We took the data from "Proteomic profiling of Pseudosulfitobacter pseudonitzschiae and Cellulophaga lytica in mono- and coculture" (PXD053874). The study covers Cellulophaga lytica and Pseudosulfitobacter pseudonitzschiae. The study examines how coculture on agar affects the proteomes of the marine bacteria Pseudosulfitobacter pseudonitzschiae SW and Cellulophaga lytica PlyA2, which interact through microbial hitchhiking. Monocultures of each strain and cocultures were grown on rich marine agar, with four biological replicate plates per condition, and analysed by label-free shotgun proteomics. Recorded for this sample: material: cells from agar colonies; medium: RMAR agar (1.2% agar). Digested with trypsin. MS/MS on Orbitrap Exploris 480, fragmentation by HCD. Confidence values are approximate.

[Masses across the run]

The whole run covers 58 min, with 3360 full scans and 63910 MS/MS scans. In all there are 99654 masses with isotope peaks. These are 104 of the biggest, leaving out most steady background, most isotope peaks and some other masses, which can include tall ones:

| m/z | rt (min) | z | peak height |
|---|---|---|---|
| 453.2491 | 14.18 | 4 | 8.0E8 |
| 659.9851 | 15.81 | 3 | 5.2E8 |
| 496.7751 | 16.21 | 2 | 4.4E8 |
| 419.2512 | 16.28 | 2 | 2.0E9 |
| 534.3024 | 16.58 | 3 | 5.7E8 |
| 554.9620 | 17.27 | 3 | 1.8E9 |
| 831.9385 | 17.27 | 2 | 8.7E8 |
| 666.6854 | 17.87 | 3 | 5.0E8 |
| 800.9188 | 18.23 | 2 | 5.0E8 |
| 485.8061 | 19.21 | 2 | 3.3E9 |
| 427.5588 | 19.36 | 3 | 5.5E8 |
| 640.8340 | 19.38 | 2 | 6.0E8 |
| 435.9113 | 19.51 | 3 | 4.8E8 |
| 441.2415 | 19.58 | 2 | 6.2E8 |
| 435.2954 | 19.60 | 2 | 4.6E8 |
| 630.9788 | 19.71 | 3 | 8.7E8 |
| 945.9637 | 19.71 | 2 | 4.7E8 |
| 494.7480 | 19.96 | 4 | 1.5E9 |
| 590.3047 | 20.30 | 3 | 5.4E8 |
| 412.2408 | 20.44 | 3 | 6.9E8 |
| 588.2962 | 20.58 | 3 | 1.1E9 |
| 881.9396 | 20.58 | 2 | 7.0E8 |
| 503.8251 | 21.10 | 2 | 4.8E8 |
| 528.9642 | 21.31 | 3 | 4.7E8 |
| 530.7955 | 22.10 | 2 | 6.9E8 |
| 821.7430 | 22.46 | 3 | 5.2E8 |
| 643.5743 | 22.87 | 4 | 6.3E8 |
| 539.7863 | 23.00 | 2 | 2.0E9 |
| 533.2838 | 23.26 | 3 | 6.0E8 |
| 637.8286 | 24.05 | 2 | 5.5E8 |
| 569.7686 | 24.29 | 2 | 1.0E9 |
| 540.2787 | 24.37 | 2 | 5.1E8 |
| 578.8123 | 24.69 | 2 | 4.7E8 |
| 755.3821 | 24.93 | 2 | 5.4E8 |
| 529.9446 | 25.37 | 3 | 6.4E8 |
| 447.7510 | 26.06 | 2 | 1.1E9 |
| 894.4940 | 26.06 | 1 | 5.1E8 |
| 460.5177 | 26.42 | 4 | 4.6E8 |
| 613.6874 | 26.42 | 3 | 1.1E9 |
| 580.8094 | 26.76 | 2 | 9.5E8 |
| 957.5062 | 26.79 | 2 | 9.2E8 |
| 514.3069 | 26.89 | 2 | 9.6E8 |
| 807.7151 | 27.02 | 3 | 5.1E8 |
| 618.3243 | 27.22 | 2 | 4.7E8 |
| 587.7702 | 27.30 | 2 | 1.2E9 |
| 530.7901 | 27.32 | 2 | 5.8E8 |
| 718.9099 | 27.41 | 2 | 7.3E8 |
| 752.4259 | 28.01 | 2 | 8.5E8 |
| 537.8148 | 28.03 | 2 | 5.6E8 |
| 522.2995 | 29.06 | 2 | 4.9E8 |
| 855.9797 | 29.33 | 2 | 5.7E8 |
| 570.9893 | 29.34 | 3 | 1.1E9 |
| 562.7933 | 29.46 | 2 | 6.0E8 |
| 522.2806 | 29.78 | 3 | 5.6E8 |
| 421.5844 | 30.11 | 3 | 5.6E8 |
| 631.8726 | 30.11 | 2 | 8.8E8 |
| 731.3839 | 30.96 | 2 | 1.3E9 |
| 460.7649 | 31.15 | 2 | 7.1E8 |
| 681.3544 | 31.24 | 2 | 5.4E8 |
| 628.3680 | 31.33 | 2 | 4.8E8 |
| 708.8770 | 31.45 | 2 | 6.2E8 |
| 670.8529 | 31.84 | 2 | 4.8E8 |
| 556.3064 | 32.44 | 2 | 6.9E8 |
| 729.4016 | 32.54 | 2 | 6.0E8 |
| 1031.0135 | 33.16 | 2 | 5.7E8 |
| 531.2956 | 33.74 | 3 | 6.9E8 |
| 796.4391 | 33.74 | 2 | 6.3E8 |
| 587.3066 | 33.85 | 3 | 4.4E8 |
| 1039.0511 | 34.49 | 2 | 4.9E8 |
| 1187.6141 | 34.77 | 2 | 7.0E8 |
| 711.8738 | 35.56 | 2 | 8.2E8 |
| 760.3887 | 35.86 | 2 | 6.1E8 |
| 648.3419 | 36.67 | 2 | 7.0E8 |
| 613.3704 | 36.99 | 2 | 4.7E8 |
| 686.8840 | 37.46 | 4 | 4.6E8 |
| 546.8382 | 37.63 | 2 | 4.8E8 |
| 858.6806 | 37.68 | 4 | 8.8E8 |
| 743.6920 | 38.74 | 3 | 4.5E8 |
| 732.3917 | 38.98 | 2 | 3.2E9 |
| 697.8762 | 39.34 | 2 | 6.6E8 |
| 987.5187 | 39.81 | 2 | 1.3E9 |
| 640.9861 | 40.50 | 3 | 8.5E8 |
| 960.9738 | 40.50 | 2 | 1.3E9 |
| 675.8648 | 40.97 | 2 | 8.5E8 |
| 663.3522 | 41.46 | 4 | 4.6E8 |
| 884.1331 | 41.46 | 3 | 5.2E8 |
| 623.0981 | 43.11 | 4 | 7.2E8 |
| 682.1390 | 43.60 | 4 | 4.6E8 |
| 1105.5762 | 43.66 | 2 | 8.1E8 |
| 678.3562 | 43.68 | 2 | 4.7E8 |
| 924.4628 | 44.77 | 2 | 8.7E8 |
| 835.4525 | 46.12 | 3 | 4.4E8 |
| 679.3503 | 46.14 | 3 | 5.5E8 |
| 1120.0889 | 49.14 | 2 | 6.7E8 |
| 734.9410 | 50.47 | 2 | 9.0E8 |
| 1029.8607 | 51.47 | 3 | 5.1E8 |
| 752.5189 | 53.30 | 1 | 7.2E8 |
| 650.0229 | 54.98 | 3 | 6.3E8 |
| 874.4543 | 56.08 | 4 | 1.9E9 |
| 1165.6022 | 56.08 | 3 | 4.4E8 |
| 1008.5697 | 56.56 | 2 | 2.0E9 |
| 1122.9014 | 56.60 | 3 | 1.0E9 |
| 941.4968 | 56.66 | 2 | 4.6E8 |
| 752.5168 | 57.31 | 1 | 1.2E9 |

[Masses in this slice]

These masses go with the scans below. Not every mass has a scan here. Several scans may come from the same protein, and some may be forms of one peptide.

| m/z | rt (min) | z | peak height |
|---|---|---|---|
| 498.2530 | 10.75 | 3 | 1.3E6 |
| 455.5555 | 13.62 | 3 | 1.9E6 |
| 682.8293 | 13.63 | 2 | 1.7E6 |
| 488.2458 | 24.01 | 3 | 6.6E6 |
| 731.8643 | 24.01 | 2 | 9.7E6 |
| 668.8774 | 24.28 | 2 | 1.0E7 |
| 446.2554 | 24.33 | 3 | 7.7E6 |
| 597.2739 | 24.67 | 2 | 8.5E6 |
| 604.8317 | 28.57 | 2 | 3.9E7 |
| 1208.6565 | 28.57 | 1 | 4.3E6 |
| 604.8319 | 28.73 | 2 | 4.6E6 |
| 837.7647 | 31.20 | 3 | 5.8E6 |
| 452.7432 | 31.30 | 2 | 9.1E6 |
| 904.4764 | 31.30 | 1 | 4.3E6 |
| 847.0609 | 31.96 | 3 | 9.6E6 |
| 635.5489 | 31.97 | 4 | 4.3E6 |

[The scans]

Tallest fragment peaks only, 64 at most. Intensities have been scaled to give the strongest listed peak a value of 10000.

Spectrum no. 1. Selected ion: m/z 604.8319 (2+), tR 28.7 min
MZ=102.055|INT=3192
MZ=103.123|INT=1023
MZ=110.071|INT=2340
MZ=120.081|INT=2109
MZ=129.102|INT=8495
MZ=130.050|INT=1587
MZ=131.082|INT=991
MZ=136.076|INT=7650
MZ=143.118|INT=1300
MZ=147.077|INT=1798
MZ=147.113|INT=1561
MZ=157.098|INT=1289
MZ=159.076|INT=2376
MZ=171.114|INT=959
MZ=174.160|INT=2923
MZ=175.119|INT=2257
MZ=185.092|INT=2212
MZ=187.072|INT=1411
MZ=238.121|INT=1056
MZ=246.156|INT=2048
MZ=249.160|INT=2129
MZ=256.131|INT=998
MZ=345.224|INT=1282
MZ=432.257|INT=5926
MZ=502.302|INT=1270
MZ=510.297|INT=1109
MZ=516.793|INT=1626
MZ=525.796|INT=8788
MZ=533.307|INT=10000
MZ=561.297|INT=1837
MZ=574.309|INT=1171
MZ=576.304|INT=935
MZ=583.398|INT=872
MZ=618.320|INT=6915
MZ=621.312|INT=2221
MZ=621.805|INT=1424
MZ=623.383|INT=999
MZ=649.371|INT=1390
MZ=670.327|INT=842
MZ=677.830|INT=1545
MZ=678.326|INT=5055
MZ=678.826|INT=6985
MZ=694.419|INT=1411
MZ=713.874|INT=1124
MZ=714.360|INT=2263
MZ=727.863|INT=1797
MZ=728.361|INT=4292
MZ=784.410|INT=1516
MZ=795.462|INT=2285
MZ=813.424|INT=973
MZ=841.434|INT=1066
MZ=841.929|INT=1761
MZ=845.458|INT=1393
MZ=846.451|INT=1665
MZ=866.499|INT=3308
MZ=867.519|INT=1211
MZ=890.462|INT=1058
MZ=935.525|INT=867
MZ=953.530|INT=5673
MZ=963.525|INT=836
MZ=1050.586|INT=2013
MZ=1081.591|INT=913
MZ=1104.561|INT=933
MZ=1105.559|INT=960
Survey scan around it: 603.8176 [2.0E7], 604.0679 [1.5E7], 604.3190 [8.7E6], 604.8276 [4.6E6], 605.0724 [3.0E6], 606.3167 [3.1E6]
Fragment assignments:
525.796  y10++
129.102  y1-H2O
136.076  Imm-Y
953.530  y9
866.499  y8
159.076  b2
795.462  y7
1050.586  y10
516.793  y10-H2O++
147.113  y1
694.419  y6
510.297  y4
238.121  b3-H2O
623.383  y5
256.131  b3
131.082  a2
935.525  y9-H2O
Leading candidate: ASPSATALSYIK
How sure: 99%

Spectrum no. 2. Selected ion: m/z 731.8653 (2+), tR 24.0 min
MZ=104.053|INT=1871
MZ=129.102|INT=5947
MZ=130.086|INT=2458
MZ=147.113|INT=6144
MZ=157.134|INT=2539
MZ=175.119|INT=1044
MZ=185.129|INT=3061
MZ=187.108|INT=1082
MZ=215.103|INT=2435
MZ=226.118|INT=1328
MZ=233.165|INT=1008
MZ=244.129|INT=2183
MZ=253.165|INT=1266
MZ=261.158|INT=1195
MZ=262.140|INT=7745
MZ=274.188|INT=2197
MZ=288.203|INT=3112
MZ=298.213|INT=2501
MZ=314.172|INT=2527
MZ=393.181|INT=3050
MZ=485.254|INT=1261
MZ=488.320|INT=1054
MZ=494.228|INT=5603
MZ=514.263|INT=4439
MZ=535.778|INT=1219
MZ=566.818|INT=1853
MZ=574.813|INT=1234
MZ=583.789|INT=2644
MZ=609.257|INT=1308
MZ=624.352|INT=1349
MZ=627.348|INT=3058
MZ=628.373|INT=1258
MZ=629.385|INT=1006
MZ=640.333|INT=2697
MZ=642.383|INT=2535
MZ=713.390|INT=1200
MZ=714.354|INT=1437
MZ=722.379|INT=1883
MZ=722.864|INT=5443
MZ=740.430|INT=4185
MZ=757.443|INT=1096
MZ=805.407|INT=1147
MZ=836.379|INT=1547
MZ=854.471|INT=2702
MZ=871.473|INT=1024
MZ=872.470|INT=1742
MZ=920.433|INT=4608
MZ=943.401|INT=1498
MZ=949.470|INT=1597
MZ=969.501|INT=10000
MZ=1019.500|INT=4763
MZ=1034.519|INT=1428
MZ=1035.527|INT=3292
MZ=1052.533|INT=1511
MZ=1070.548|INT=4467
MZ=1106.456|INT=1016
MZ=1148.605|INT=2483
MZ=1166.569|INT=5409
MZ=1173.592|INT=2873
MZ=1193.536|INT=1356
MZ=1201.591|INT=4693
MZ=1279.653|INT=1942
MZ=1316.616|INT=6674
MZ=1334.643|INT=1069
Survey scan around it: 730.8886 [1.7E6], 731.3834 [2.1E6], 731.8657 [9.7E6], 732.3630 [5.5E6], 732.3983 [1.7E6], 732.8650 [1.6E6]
Fragment assignments:
969.501  b8
262.140  y2
1316.616  b11
147.113  y1
129.102  y1-H2O
494.228  y4
722.864  precursor-H2O++
1201.591  b10
1070.548  b9
514.263  b4
740.430  b6
627.348  b5
393.181  y3
1173.592  a10
854.471  b7
130.086  y1-NH3
244.129  y2-H2O
104.053  Imm-M
949.470  y8
836.379  y7
1052.533  b9-H2O
1193.536  y10
609.257  y5
253.165  b2-NH3
485.254  b8++
535.778  b9++
Leading candidate: LREDILNDTMDK
How sure: 99%
Another precursor seems to contribute: AIIFVDDSDKNVK, charge 2, m/z 732.40; its peaks: b2 185.129, b3 298.213, y4 488.320, y7 805.407, y8 920.433, y9 1019.500, y10 1166.569, y11 1279.653

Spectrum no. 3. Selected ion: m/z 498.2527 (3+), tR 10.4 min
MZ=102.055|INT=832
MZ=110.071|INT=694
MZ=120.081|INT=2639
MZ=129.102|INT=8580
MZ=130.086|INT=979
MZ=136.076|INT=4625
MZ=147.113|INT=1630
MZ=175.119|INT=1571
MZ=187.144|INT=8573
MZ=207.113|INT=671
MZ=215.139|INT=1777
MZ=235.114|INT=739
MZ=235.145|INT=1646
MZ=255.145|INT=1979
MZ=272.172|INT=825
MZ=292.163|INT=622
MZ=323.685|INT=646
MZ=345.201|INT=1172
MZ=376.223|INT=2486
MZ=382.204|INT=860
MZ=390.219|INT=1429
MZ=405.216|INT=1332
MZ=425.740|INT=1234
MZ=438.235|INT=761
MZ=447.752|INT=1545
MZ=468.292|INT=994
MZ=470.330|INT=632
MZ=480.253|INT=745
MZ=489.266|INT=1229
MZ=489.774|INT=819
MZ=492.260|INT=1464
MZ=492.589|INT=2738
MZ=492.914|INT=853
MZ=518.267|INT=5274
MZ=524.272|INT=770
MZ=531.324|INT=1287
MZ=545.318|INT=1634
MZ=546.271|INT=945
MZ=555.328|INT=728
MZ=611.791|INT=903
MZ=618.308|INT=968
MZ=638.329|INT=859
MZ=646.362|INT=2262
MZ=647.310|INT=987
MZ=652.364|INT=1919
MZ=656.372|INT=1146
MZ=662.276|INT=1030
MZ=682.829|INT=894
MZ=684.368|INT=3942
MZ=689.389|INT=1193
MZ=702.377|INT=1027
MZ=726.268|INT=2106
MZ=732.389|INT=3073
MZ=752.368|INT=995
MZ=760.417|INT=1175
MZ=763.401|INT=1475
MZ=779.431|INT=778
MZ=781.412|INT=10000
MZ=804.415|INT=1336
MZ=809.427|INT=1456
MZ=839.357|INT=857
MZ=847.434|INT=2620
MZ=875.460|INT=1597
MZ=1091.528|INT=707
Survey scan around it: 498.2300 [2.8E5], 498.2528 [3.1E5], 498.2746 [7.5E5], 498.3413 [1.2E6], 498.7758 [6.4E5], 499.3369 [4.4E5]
Fragment assignments:
875.460  y8
175.119  y1
804.415  y7
531.324  y4
689.389  y6
345.201  y6++
647.310  y12++
546.271  y10++
611.791  y11++
682.829  y13++
102.055  Imm-E
438.235  y8++
1091.528  y10
Leading candidate: KAAMSEADSADKLR
How sure: 90%

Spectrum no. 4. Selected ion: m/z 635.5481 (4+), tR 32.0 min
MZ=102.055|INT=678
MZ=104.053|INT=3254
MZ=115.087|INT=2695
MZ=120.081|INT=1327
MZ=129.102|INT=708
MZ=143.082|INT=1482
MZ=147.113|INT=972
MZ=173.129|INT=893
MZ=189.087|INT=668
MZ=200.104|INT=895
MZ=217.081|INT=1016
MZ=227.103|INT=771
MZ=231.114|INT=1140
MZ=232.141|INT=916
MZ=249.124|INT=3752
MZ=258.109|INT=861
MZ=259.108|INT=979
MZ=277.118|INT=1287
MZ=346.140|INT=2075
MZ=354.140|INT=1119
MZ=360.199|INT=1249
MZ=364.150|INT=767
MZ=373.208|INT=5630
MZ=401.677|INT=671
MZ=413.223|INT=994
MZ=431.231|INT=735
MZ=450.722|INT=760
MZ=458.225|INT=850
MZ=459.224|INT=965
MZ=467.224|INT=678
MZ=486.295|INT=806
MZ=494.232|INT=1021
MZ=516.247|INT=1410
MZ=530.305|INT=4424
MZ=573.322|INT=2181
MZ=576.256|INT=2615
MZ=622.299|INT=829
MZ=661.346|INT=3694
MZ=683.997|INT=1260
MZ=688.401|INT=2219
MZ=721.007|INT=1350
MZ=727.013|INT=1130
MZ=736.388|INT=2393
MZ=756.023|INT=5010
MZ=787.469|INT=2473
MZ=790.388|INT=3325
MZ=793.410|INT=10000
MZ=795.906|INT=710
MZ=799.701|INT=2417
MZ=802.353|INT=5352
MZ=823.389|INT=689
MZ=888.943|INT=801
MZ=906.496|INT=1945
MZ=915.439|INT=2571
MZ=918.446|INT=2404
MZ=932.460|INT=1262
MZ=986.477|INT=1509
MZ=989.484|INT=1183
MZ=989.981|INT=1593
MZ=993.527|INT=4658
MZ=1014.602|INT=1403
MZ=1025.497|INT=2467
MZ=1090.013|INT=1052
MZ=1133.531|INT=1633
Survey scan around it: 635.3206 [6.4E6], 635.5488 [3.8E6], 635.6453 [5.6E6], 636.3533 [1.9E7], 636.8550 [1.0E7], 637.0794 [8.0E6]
Fragment assignments:
756.023  y20+++
104.053  Imm-M
115.087  a2
1025.497  y18++
799.701  y21+++
1133.531  y20++
989.981  y17++
143.082  b2
932.460  y16++
683.997  y18+++
727.013  y19+++
1090.013  y19++
494.232  y4
147.113  y1
888.943  y15++
795.906  y13++
129.102  y1-H2O
823.389  y22+++
102.055  Imm-E
Leading candidate: AAMSEADSADKLREDILNDTMDK
How sure: 99%
Another precursor seems to contribute: HFQYPEIAQEMGIQGR, charge 3, m/z 635.31; its peaks: y2 232.141, y3 360.199, y5 530.305, b4 576.256, y6 661.346, y7 790.388, b6 802.353, b7 915.439, y8 918.446, b8 986.477, y9 989.484

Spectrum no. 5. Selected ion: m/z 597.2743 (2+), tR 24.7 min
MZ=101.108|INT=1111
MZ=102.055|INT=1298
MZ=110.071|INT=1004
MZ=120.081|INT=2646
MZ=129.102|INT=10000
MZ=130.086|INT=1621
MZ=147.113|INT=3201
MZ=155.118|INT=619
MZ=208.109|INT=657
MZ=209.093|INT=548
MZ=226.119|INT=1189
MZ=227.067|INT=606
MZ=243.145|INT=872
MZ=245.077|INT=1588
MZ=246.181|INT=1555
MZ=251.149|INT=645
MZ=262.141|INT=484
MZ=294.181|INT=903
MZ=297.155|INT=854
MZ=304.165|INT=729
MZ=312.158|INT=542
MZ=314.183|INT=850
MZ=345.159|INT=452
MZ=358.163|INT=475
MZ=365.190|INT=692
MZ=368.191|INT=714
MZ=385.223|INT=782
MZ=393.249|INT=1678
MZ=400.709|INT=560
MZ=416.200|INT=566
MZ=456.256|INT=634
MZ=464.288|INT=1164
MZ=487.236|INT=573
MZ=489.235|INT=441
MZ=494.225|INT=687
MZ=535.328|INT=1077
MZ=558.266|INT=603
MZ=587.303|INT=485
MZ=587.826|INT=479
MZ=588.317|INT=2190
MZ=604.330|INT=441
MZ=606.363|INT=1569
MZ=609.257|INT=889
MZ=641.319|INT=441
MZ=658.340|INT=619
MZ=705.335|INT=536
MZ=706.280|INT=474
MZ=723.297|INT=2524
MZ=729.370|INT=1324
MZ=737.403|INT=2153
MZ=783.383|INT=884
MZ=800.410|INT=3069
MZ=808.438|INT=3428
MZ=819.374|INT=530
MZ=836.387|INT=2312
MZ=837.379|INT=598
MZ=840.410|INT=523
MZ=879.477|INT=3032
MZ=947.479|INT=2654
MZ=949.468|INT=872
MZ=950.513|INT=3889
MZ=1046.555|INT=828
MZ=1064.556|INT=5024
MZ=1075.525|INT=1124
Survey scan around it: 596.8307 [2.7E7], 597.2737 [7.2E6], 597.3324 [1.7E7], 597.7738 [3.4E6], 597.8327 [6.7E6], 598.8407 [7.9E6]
Relative to scan 2, this peptide measures about 269.18 Da lighter. Shared peaks include that scan's y1, y2, y4, y5, y7 and y8. Shifted by that mass: scan 2's b4 to 245.077 (b2 here), b5 to 358.163 (b3 here).
Fragment assignments:
129.102  y1-H2O
147.113  y1
723.297  y6
836.387  y7
130.086  y1-NH3
245.077  b2
102.055  a1
101.108  Imm-K
609.257  y5
949.468  y8
494.225  y4
227.067  b2-H2O
262.141  y2
358.163  b3
706.280  y6-NH3
Leading candidate: EDILNDTMDK
How sure: 99%
Another precursor seems to contribute: KNAAAMAAAFVK, charge 2, m/z 596.83; its peaks: b2 243.145, y2 246.181, b3 314.183, b4 385.223, y3 393.249, b5 456.256, y4 464.288, y5 535.328, y6 606.363, b8 729.370, y7 737.403, b9 800.410, y8 808.438, y9 879.477, b10 947.479, y10 950.513, y11 1064.556

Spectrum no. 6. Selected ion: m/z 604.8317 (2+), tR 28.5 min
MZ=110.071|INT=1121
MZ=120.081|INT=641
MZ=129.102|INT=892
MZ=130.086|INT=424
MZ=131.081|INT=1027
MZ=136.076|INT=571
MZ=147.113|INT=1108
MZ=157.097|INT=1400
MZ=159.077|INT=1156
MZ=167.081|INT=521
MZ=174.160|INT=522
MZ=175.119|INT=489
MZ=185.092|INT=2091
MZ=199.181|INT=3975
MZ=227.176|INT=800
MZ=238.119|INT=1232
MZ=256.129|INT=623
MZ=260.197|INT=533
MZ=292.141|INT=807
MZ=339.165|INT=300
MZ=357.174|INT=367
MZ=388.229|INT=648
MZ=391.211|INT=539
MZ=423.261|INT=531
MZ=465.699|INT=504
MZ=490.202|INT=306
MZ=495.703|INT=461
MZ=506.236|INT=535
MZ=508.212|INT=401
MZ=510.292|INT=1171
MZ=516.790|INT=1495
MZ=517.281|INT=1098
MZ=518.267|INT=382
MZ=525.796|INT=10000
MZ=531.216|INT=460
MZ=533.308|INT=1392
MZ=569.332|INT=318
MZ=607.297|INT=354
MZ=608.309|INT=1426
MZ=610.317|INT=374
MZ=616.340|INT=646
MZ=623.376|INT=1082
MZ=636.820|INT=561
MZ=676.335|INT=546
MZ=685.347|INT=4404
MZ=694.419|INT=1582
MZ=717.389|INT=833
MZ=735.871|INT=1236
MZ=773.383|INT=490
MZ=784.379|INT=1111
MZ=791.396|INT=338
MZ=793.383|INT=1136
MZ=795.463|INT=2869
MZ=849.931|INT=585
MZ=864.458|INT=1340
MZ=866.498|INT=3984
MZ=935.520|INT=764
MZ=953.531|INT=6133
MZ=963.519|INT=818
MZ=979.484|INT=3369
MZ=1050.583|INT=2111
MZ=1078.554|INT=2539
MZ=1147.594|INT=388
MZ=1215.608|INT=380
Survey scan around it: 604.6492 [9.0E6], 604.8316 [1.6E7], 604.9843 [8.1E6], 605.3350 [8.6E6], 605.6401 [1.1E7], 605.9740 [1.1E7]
Same precursor as scan 1 and at about the same time. Recurring here: scan 1's y4, y5, y6, y7, y8, y9, y10 and y10++.
Fragment assignments:
525.796  y10++
953.531  y9
866.498  y8
795.463  y7
1050.583  y10
185.092  int(SP)
694.419  y6
516.790  y10-H2O++
157.097  int(SP-CO)
238.119  b3-H2O
510.292  y4
159.077  b2
147.113  y1
517.281  y10-NH3++
623.376  y5
131.081  a2
129.102  y1-H2O
935.520  y9-H2O
256.129  b3
136.076  Imm-Y
260.197  y2
423.261  y3
167.081  int(SP-H2O)
130.086  y1-NH3
357.174  int(PSAT)
Leading candidate: ASPSATALSYIK
How sure: 99%

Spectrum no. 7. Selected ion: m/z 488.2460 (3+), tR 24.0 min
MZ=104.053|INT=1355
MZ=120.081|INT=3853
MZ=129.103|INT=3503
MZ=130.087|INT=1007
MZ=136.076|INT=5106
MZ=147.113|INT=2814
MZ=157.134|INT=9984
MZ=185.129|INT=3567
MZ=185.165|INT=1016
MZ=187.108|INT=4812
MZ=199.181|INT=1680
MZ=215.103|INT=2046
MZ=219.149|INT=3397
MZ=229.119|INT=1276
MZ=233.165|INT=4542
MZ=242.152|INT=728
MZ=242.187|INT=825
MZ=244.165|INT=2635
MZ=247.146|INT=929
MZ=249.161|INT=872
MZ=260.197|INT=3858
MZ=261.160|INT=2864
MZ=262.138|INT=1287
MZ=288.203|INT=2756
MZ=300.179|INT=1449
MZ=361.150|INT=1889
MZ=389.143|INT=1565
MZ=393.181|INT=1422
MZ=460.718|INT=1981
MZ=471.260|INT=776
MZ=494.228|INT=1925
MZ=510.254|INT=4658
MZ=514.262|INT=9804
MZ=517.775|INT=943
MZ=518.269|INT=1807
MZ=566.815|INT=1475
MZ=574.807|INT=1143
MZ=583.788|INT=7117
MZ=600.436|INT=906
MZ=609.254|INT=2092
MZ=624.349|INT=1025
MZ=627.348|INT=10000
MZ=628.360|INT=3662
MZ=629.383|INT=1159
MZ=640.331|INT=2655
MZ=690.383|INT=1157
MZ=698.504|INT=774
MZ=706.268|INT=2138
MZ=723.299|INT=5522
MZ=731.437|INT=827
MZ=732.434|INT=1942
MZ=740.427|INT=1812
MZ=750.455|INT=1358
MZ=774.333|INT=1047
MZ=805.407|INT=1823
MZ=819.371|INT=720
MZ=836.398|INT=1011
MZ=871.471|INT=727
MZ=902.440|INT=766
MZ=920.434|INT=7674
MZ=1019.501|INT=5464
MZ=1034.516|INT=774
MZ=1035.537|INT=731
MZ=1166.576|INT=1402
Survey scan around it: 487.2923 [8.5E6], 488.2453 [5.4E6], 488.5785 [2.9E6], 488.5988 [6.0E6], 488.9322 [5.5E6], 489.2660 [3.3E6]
Same neutral mass as scan 2, at another charge and at about the same time. Recurring here: scan 2's b4, b5, b6, y1, y2, y3, y4 and y5.
Fragment assignments:
627.348  b5
514.262  b4
723.299  y6
129.103  y1-H2O
147.113  y1
706.268  y6-NH3
609.254  y5
494.228  y4
740.427  b6
393.181  y3
104.053  Imm-M
262.138  y2
130.087  y1-NH3
Leading candidate: LREDILNDTMDK
How sure: 99%
Another precursor seems to contribute: AIIFVDDSDKNVK, charge 3, m/z 488.60; its peaks: b2 185.129, y6 690.383, y7 805.407, y8 920.434, y9 1019.501, y10 1166.576

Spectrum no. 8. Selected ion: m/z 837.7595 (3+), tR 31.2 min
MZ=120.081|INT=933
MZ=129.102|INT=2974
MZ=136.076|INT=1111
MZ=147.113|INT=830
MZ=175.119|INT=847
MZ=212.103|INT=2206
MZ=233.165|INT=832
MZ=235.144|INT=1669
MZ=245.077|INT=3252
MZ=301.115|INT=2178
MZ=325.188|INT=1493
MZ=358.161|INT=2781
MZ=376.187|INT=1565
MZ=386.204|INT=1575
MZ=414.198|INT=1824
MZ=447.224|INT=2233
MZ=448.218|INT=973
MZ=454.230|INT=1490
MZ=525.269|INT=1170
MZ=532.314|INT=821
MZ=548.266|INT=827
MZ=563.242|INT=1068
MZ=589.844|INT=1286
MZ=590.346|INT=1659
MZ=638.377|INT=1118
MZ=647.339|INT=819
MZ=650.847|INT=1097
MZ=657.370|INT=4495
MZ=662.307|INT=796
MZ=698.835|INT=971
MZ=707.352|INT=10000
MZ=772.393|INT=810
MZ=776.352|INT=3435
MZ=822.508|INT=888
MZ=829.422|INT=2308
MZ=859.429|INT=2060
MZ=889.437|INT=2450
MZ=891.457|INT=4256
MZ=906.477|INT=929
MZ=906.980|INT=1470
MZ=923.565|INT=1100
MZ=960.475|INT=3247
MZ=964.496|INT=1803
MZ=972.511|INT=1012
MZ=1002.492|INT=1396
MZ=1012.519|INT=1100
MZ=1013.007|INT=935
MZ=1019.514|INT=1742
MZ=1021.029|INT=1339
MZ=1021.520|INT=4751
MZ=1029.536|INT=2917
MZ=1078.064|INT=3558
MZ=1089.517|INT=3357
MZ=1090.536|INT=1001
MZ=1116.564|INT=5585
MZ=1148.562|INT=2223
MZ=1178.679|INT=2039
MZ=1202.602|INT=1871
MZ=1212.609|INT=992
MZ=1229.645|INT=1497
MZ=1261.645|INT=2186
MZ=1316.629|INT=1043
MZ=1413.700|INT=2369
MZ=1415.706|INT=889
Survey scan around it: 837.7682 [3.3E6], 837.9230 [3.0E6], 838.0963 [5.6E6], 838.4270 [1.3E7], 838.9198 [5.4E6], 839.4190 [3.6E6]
Relative to scan 5, the neutral mass is about 1317.72 Da heavier. Shared peaks include scan 5's b2, b3 and y1.
Fragment assignments:
245.077  b2
129.102  y1-H2O
358.161  b3
1178.679  y11
590.346  y11++ M+1
906.980  y17++ M+1
589.844  y11++
136.076  Imm-Y
923.565  y8
906.477  y17++
822.508  y7
147.113  y1
532.314  y10-H2O++
Leading candidate: EDILNDTMDKASPSATALSYIKK
How sure: 90%

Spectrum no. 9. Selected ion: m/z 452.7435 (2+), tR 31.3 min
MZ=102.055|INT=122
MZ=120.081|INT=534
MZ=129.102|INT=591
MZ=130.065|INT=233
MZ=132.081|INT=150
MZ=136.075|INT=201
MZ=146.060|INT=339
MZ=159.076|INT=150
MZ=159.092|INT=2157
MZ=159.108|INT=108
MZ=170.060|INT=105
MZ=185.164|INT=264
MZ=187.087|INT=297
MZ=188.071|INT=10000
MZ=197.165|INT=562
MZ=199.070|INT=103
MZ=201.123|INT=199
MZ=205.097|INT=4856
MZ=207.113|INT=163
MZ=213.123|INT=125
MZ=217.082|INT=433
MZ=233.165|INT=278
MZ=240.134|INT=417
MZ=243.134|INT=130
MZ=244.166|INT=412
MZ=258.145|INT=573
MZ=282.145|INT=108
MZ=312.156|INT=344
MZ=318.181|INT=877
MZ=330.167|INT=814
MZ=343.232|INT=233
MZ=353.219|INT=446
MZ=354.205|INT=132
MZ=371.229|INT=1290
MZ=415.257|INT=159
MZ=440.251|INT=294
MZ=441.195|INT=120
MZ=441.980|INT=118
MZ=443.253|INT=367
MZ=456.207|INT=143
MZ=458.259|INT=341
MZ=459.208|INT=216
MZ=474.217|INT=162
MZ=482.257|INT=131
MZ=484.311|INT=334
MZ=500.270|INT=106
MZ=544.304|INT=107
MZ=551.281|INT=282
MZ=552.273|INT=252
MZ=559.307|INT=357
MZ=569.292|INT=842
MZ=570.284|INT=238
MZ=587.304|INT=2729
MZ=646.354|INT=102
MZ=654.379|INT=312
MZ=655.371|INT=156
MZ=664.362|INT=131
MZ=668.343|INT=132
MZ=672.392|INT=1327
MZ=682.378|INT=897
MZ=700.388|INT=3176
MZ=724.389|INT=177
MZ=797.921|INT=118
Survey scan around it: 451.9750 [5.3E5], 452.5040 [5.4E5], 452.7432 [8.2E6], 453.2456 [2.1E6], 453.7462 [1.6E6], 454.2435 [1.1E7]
Fragment assignments:
205.097  y1
700.388  b6
587.304  b5
159.092  Imm-W
672.392  a6
371.229  b3
682.378  b6-H2O
318.181  y2
569.292  b5-H2O
330.167  int(EIS)
258.145  b2
353.219  b3-H2O
217.082  int(SE)
240.134  b2-H2O
443.253  int(ISEL)
559.307  a5
312.156  int(EIS-H2O)
458.259  b4
187.087  y1-H2O
440.251  b4-H2O
343.232  a3
459.208  int(EISE)
201.123  int(IS)
354.205  b3-NH3
243.134  int(EI)
102.055  Imm-E
199.070  int(SE-H2O)
Leading candidate: KEISELW
How sure: 99%

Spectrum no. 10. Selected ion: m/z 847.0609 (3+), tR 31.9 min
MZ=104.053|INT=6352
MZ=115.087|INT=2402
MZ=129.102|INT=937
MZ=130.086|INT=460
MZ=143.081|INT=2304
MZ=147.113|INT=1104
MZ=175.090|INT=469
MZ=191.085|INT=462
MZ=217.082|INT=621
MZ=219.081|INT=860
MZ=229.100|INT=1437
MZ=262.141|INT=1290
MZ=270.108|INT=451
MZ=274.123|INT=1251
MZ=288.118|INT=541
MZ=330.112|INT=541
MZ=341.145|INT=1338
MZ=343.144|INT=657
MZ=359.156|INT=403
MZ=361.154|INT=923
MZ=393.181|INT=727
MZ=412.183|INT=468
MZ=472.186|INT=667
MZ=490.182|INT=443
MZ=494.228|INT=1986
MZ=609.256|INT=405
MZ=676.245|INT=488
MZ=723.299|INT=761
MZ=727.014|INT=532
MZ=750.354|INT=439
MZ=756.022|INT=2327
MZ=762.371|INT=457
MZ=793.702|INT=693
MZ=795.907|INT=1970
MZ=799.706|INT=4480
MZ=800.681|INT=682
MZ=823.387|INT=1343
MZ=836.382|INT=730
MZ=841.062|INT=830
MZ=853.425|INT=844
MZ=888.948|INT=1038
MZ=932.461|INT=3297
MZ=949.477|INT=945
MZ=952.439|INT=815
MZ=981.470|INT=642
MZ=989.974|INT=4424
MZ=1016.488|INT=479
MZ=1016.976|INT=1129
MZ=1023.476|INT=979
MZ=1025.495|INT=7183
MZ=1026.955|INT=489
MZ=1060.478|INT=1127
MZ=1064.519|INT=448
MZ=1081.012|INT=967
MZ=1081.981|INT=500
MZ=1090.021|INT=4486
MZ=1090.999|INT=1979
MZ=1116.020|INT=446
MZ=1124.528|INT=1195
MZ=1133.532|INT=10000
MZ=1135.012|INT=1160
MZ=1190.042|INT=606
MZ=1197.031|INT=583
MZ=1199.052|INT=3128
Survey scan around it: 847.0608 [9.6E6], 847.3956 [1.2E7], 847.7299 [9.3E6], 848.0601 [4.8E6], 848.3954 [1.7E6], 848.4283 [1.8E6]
The same neutral mass as scan 4, in a different charge state and at about the same time. Shared peaks include that scan's y16++, y17++, y18++, y19++, y20++, y20+++, y21+++ and y22+++.
Fragment assignments:
1133.532  y20++
1025.495  y18++
104.053  Imm-M
1090.021  y19++
799.706  y21+++
989.974  y17++
932.461  y16++
1199.052  y21++
115.087  a2
756.022  y20+++
143.081  b2
494.228  y4
795.907  y13++
823.387  y22+++
262.141  y2
274.123  b3
1124.528  y20-H2O++
1016.976  y18-NH3++
147.113  y1
888.948  y15++
1023.476  b19++
1081.012  y19-H2O++
949.477  y8
129.102  y1-H2O
361.154  b4
219.081  int(MS)
853.425  y14++
841.062  precursor-H2O+++
723.299  y6
836.382  y7
393.181  y3
472.186  b5-H2O
343.144  b4-H2O
981.470  y17-NH3++
217.082  int(SE)
1190.042  y21-H2O++
1197.031  b22++
288.118  int(SEA)
1016.488  y18-H2O++
191.085  int(MS-CO)
130.086  y1-NH3
270.108  int(SEA-H2O)
609.256  y5
Leading candidate: AAMSEADSADKLREDILNDTMDK
How sure: 99%

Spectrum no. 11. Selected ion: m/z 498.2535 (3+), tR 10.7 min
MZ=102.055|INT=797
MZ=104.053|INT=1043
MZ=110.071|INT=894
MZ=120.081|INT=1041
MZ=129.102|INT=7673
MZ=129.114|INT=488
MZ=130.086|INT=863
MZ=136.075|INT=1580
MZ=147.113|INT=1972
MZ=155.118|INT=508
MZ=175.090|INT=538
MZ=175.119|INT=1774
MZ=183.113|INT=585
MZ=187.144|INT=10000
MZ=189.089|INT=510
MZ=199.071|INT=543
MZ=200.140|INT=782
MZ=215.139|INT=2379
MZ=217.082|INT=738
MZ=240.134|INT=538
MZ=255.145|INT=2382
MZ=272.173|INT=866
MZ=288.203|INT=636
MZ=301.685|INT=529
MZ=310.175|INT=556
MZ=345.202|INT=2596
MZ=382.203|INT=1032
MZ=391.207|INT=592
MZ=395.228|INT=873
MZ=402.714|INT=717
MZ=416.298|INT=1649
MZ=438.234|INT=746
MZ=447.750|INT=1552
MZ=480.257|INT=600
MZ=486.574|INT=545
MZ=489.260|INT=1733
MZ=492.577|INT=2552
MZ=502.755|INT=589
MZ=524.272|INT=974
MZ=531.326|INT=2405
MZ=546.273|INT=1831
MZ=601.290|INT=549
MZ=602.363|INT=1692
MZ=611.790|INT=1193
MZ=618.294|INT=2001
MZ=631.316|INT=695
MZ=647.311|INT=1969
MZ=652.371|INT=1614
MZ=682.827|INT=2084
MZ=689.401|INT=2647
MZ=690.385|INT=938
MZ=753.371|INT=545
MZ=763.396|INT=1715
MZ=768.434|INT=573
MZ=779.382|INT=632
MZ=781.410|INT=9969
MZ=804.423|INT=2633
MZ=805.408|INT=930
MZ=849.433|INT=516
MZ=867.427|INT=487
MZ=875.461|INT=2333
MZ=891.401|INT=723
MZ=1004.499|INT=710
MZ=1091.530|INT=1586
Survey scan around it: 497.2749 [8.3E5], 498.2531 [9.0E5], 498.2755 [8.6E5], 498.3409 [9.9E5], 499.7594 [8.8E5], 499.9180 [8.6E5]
Same precursor as scan 3 and at about the same time. The peaks in common include that scan's y7, y8, y8++, y10, y10++, y11++, y12++ and y13++.
Fragment assignments:
689.401  y6
804.423  y7
345.202  y6++
492.577  precursor-NH3+++
531.326  y4
875.461  y8
682.827  y13++
618.294  b6
647.311  y12++
546.273  y10++
175.119  y1
602.363  y5
416.298  y3
1091.530  y10
611.790  y11++
104.053  Imm-M
102.055  Imm-E
200.140  b2
438.234  y8++
402.714  y7++
1004.499  y9
288.203  y2
502.755  y9++
183.113  b2-NH3
301.685  y5++
129.114  Imm-R
Leading candidate: KAAMSEADSADKLR
How sure: 99%
Another precursor seems to contribute: TIEKETFK, charge 2, m/z 498.27; its peaks: y1 147.113, b2 215.139, y3 395.228, y4 524.272, y5 652.371, y6 781.410, b7 849.433

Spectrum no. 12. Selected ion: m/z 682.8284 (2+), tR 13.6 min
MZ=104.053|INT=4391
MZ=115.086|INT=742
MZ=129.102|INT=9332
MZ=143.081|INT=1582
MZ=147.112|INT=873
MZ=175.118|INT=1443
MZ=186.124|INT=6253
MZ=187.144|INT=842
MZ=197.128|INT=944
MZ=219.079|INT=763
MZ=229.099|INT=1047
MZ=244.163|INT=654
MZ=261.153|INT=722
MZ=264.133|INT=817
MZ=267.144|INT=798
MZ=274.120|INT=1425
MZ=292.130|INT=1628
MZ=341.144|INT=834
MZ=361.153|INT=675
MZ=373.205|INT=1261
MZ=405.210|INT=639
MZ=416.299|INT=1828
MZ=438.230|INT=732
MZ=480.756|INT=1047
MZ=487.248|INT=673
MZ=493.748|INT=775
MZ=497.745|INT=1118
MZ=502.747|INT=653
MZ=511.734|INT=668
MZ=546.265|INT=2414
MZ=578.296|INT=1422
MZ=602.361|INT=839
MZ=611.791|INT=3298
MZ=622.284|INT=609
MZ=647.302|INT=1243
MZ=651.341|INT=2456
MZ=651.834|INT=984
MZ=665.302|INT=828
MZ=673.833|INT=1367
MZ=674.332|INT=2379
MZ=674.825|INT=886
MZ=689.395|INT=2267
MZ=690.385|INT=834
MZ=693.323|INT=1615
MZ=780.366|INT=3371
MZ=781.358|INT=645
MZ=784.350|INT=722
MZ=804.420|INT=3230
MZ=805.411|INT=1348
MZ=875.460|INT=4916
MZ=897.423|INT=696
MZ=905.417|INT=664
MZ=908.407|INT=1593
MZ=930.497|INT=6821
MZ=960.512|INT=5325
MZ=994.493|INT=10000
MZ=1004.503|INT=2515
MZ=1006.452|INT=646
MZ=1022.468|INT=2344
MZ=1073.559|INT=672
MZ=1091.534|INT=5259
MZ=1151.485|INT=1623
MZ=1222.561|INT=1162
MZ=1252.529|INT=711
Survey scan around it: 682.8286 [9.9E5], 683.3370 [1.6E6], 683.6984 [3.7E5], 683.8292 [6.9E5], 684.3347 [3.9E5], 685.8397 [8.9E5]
Relative to scan 3, this peptide measures about 128.09 Da lighter. The peaks in common include that scan's y6, y7, y8, y8++, y10, y10++, y11++ and y12++.
Fragment assignments:
1091.534  y10
875.460  y8
104.053  Imm-M
611.791  y11++
804.420  y7
1004.503  y9
546.265  y10++
689.395  y6
416.299  y3
143.081  b2
175.118  y1
274.120  b3
673.833  precursor-H2O++
647.302  y12++
1222.561  y11
602.361  y5
493.748  y9-H2O++
115.086  a2
438.230  y8++
361.153  b4
502.747  y9++
Leading candidate: AAMSEADSADKLR
How sure: 99%

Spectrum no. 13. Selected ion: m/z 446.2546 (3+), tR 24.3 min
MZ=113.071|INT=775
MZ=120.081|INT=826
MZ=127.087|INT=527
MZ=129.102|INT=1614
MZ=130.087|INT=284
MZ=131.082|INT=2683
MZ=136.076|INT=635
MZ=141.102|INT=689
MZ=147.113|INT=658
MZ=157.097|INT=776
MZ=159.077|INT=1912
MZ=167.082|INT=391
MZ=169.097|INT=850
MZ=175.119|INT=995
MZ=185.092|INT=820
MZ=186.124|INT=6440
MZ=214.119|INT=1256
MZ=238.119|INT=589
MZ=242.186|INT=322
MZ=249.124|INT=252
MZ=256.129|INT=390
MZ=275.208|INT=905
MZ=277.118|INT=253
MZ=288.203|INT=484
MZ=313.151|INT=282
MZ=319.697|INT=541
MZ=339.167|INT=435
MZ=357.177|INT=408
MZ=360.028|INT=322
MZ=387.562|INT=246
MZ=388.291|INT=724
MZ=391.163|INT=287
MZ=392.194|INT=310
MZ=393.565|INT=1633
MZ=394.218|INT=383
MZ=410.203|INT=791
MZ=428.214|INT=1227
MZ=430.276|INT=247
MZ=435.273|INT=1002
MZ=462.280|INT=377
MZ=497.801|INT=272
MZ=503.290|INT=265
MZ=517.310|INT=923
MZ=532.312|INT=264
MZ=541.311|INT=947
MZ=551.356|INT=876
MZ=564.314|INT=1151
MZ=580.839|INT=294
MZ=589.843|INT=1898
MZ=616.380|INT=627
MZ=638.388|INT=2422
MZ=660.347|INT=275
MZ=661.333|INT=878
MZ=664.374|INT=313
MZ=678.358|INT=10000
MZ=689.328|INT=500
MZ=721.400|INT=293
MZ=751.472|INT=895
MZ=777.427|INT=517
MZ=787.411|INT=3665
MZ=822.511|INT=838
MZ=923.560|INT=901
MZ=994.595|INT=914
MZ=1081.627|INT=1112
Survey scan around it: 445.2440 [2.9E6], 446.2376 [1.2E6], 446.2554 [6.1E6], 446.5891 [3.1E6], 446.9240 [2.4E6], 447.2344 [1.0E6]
Compared with scan 1, this peptide measures about 128.09 Da heavier. The peaks in common include scan 1's b2, b3 and y1. Shifted by that mass: scan 1's y4 to 638.388 (y5 here), y5 to 751.472 (y6 here), y6 to 822.511 (y7 here), y7 to 923.560 (y8 here), y8 to 994.595 (y9 here).
Fragment assignments:
131.082  a2
638.388  y5
159.077  b2
589.843  y11++
393.565  y11+++
129.102  y1-H2O
428.214  int(PSATA)
1081.627  y10
541.311  y10++
994.595  y9
275.208  y2
923.560  y8
751.472  y6
551.356  y4
822.511  y7
388.291  y3
147.113  y1
136.076  Imm-Y
238.119  b3-H2O
319.697  y5++
357.177  int(PSAT)
256.129  b3
462.280  y8++
580.839  y11-H2O++
130.087  y1-NH3
497.801  y9++
532.312  y10-H2O++
Leading candidate: ASPSATALSYIKK
How sure: 99%
Another precursor seems to contribute: NVNEFLR, charge 2, m/z 446.24; its peaks: y1 175.119, b2 214.119, y2 288.203, y3 435.273, y4 564.314, y5 678.358, y6 777.427

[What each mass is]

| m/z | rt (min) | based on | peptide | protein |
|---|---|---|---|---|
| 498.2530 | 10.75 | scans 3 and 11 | KAAMSEADSADKLR | Uncharacterized protein (F0RB04) |
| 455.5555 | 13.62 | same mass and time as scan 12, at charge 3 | AAMSEADSADKLR | Uncharacterized protein (F0RB04) |
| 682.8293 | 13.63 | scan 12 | AAMSEADSADKLR | Uncharacterized protein (F0RB04) |
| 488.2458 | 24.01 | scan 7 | LREDILNDTMDK | Uncharacterized protein (F0RB04) |
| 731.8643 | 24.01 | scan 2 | LREDILNDTMDK | Uncharacterized protein (F0RB04) |
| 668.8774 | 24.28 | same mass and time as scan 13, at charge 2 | ASPSATALSYIKK | Uncharacterized protein (F0RB04) |
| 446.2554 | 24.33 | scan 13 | ASPSATALSYIKK | Uncharacterized protein (F0RB04) |
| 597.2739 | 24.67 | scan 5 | EDILNDTMDK | Uncharacterized protein (F0RB04) |
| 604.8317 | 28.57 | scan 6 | ASPSATALSYIK | Uncharacterized protein (F0RB04) |
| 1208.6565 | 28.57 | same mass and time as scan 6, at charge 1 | ASPSATALSYIK | Uncharacterized protein (F0RB04) |
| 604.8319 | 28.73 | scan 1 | ASPSATALSYIK | Uncharacterized protein (F0RB04) |
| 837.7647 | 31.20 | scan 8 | EDILNDTMDKASPSATALSYIKK | Uncharacterized protein (F0RB04) |
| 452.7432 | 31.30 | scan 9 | KEISELW | Uncharacterized protein (F0RB04) |
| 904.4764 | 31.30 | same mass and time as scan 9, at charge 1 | KEISELW | Uncharacterized protein (F0RB04) |
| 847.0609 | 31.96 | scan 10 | AAMSEADSADKLREDILNDTMDK | Uncharacterized protein (F0RB04) |
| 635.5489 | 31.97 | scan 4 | AAMSEADSADKLREDILNDTMDK | Uncharacterized protein (F0RB04) |

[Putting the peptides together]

- Scans 1, 2, 3, 4, 5, 6, 7, 8, 9, 10, 11, 12 and 13: 9 peptides of Uncharacterized protein (Celly_2764, F0RB04). These scans cover residues 130-172 of its 172 residues.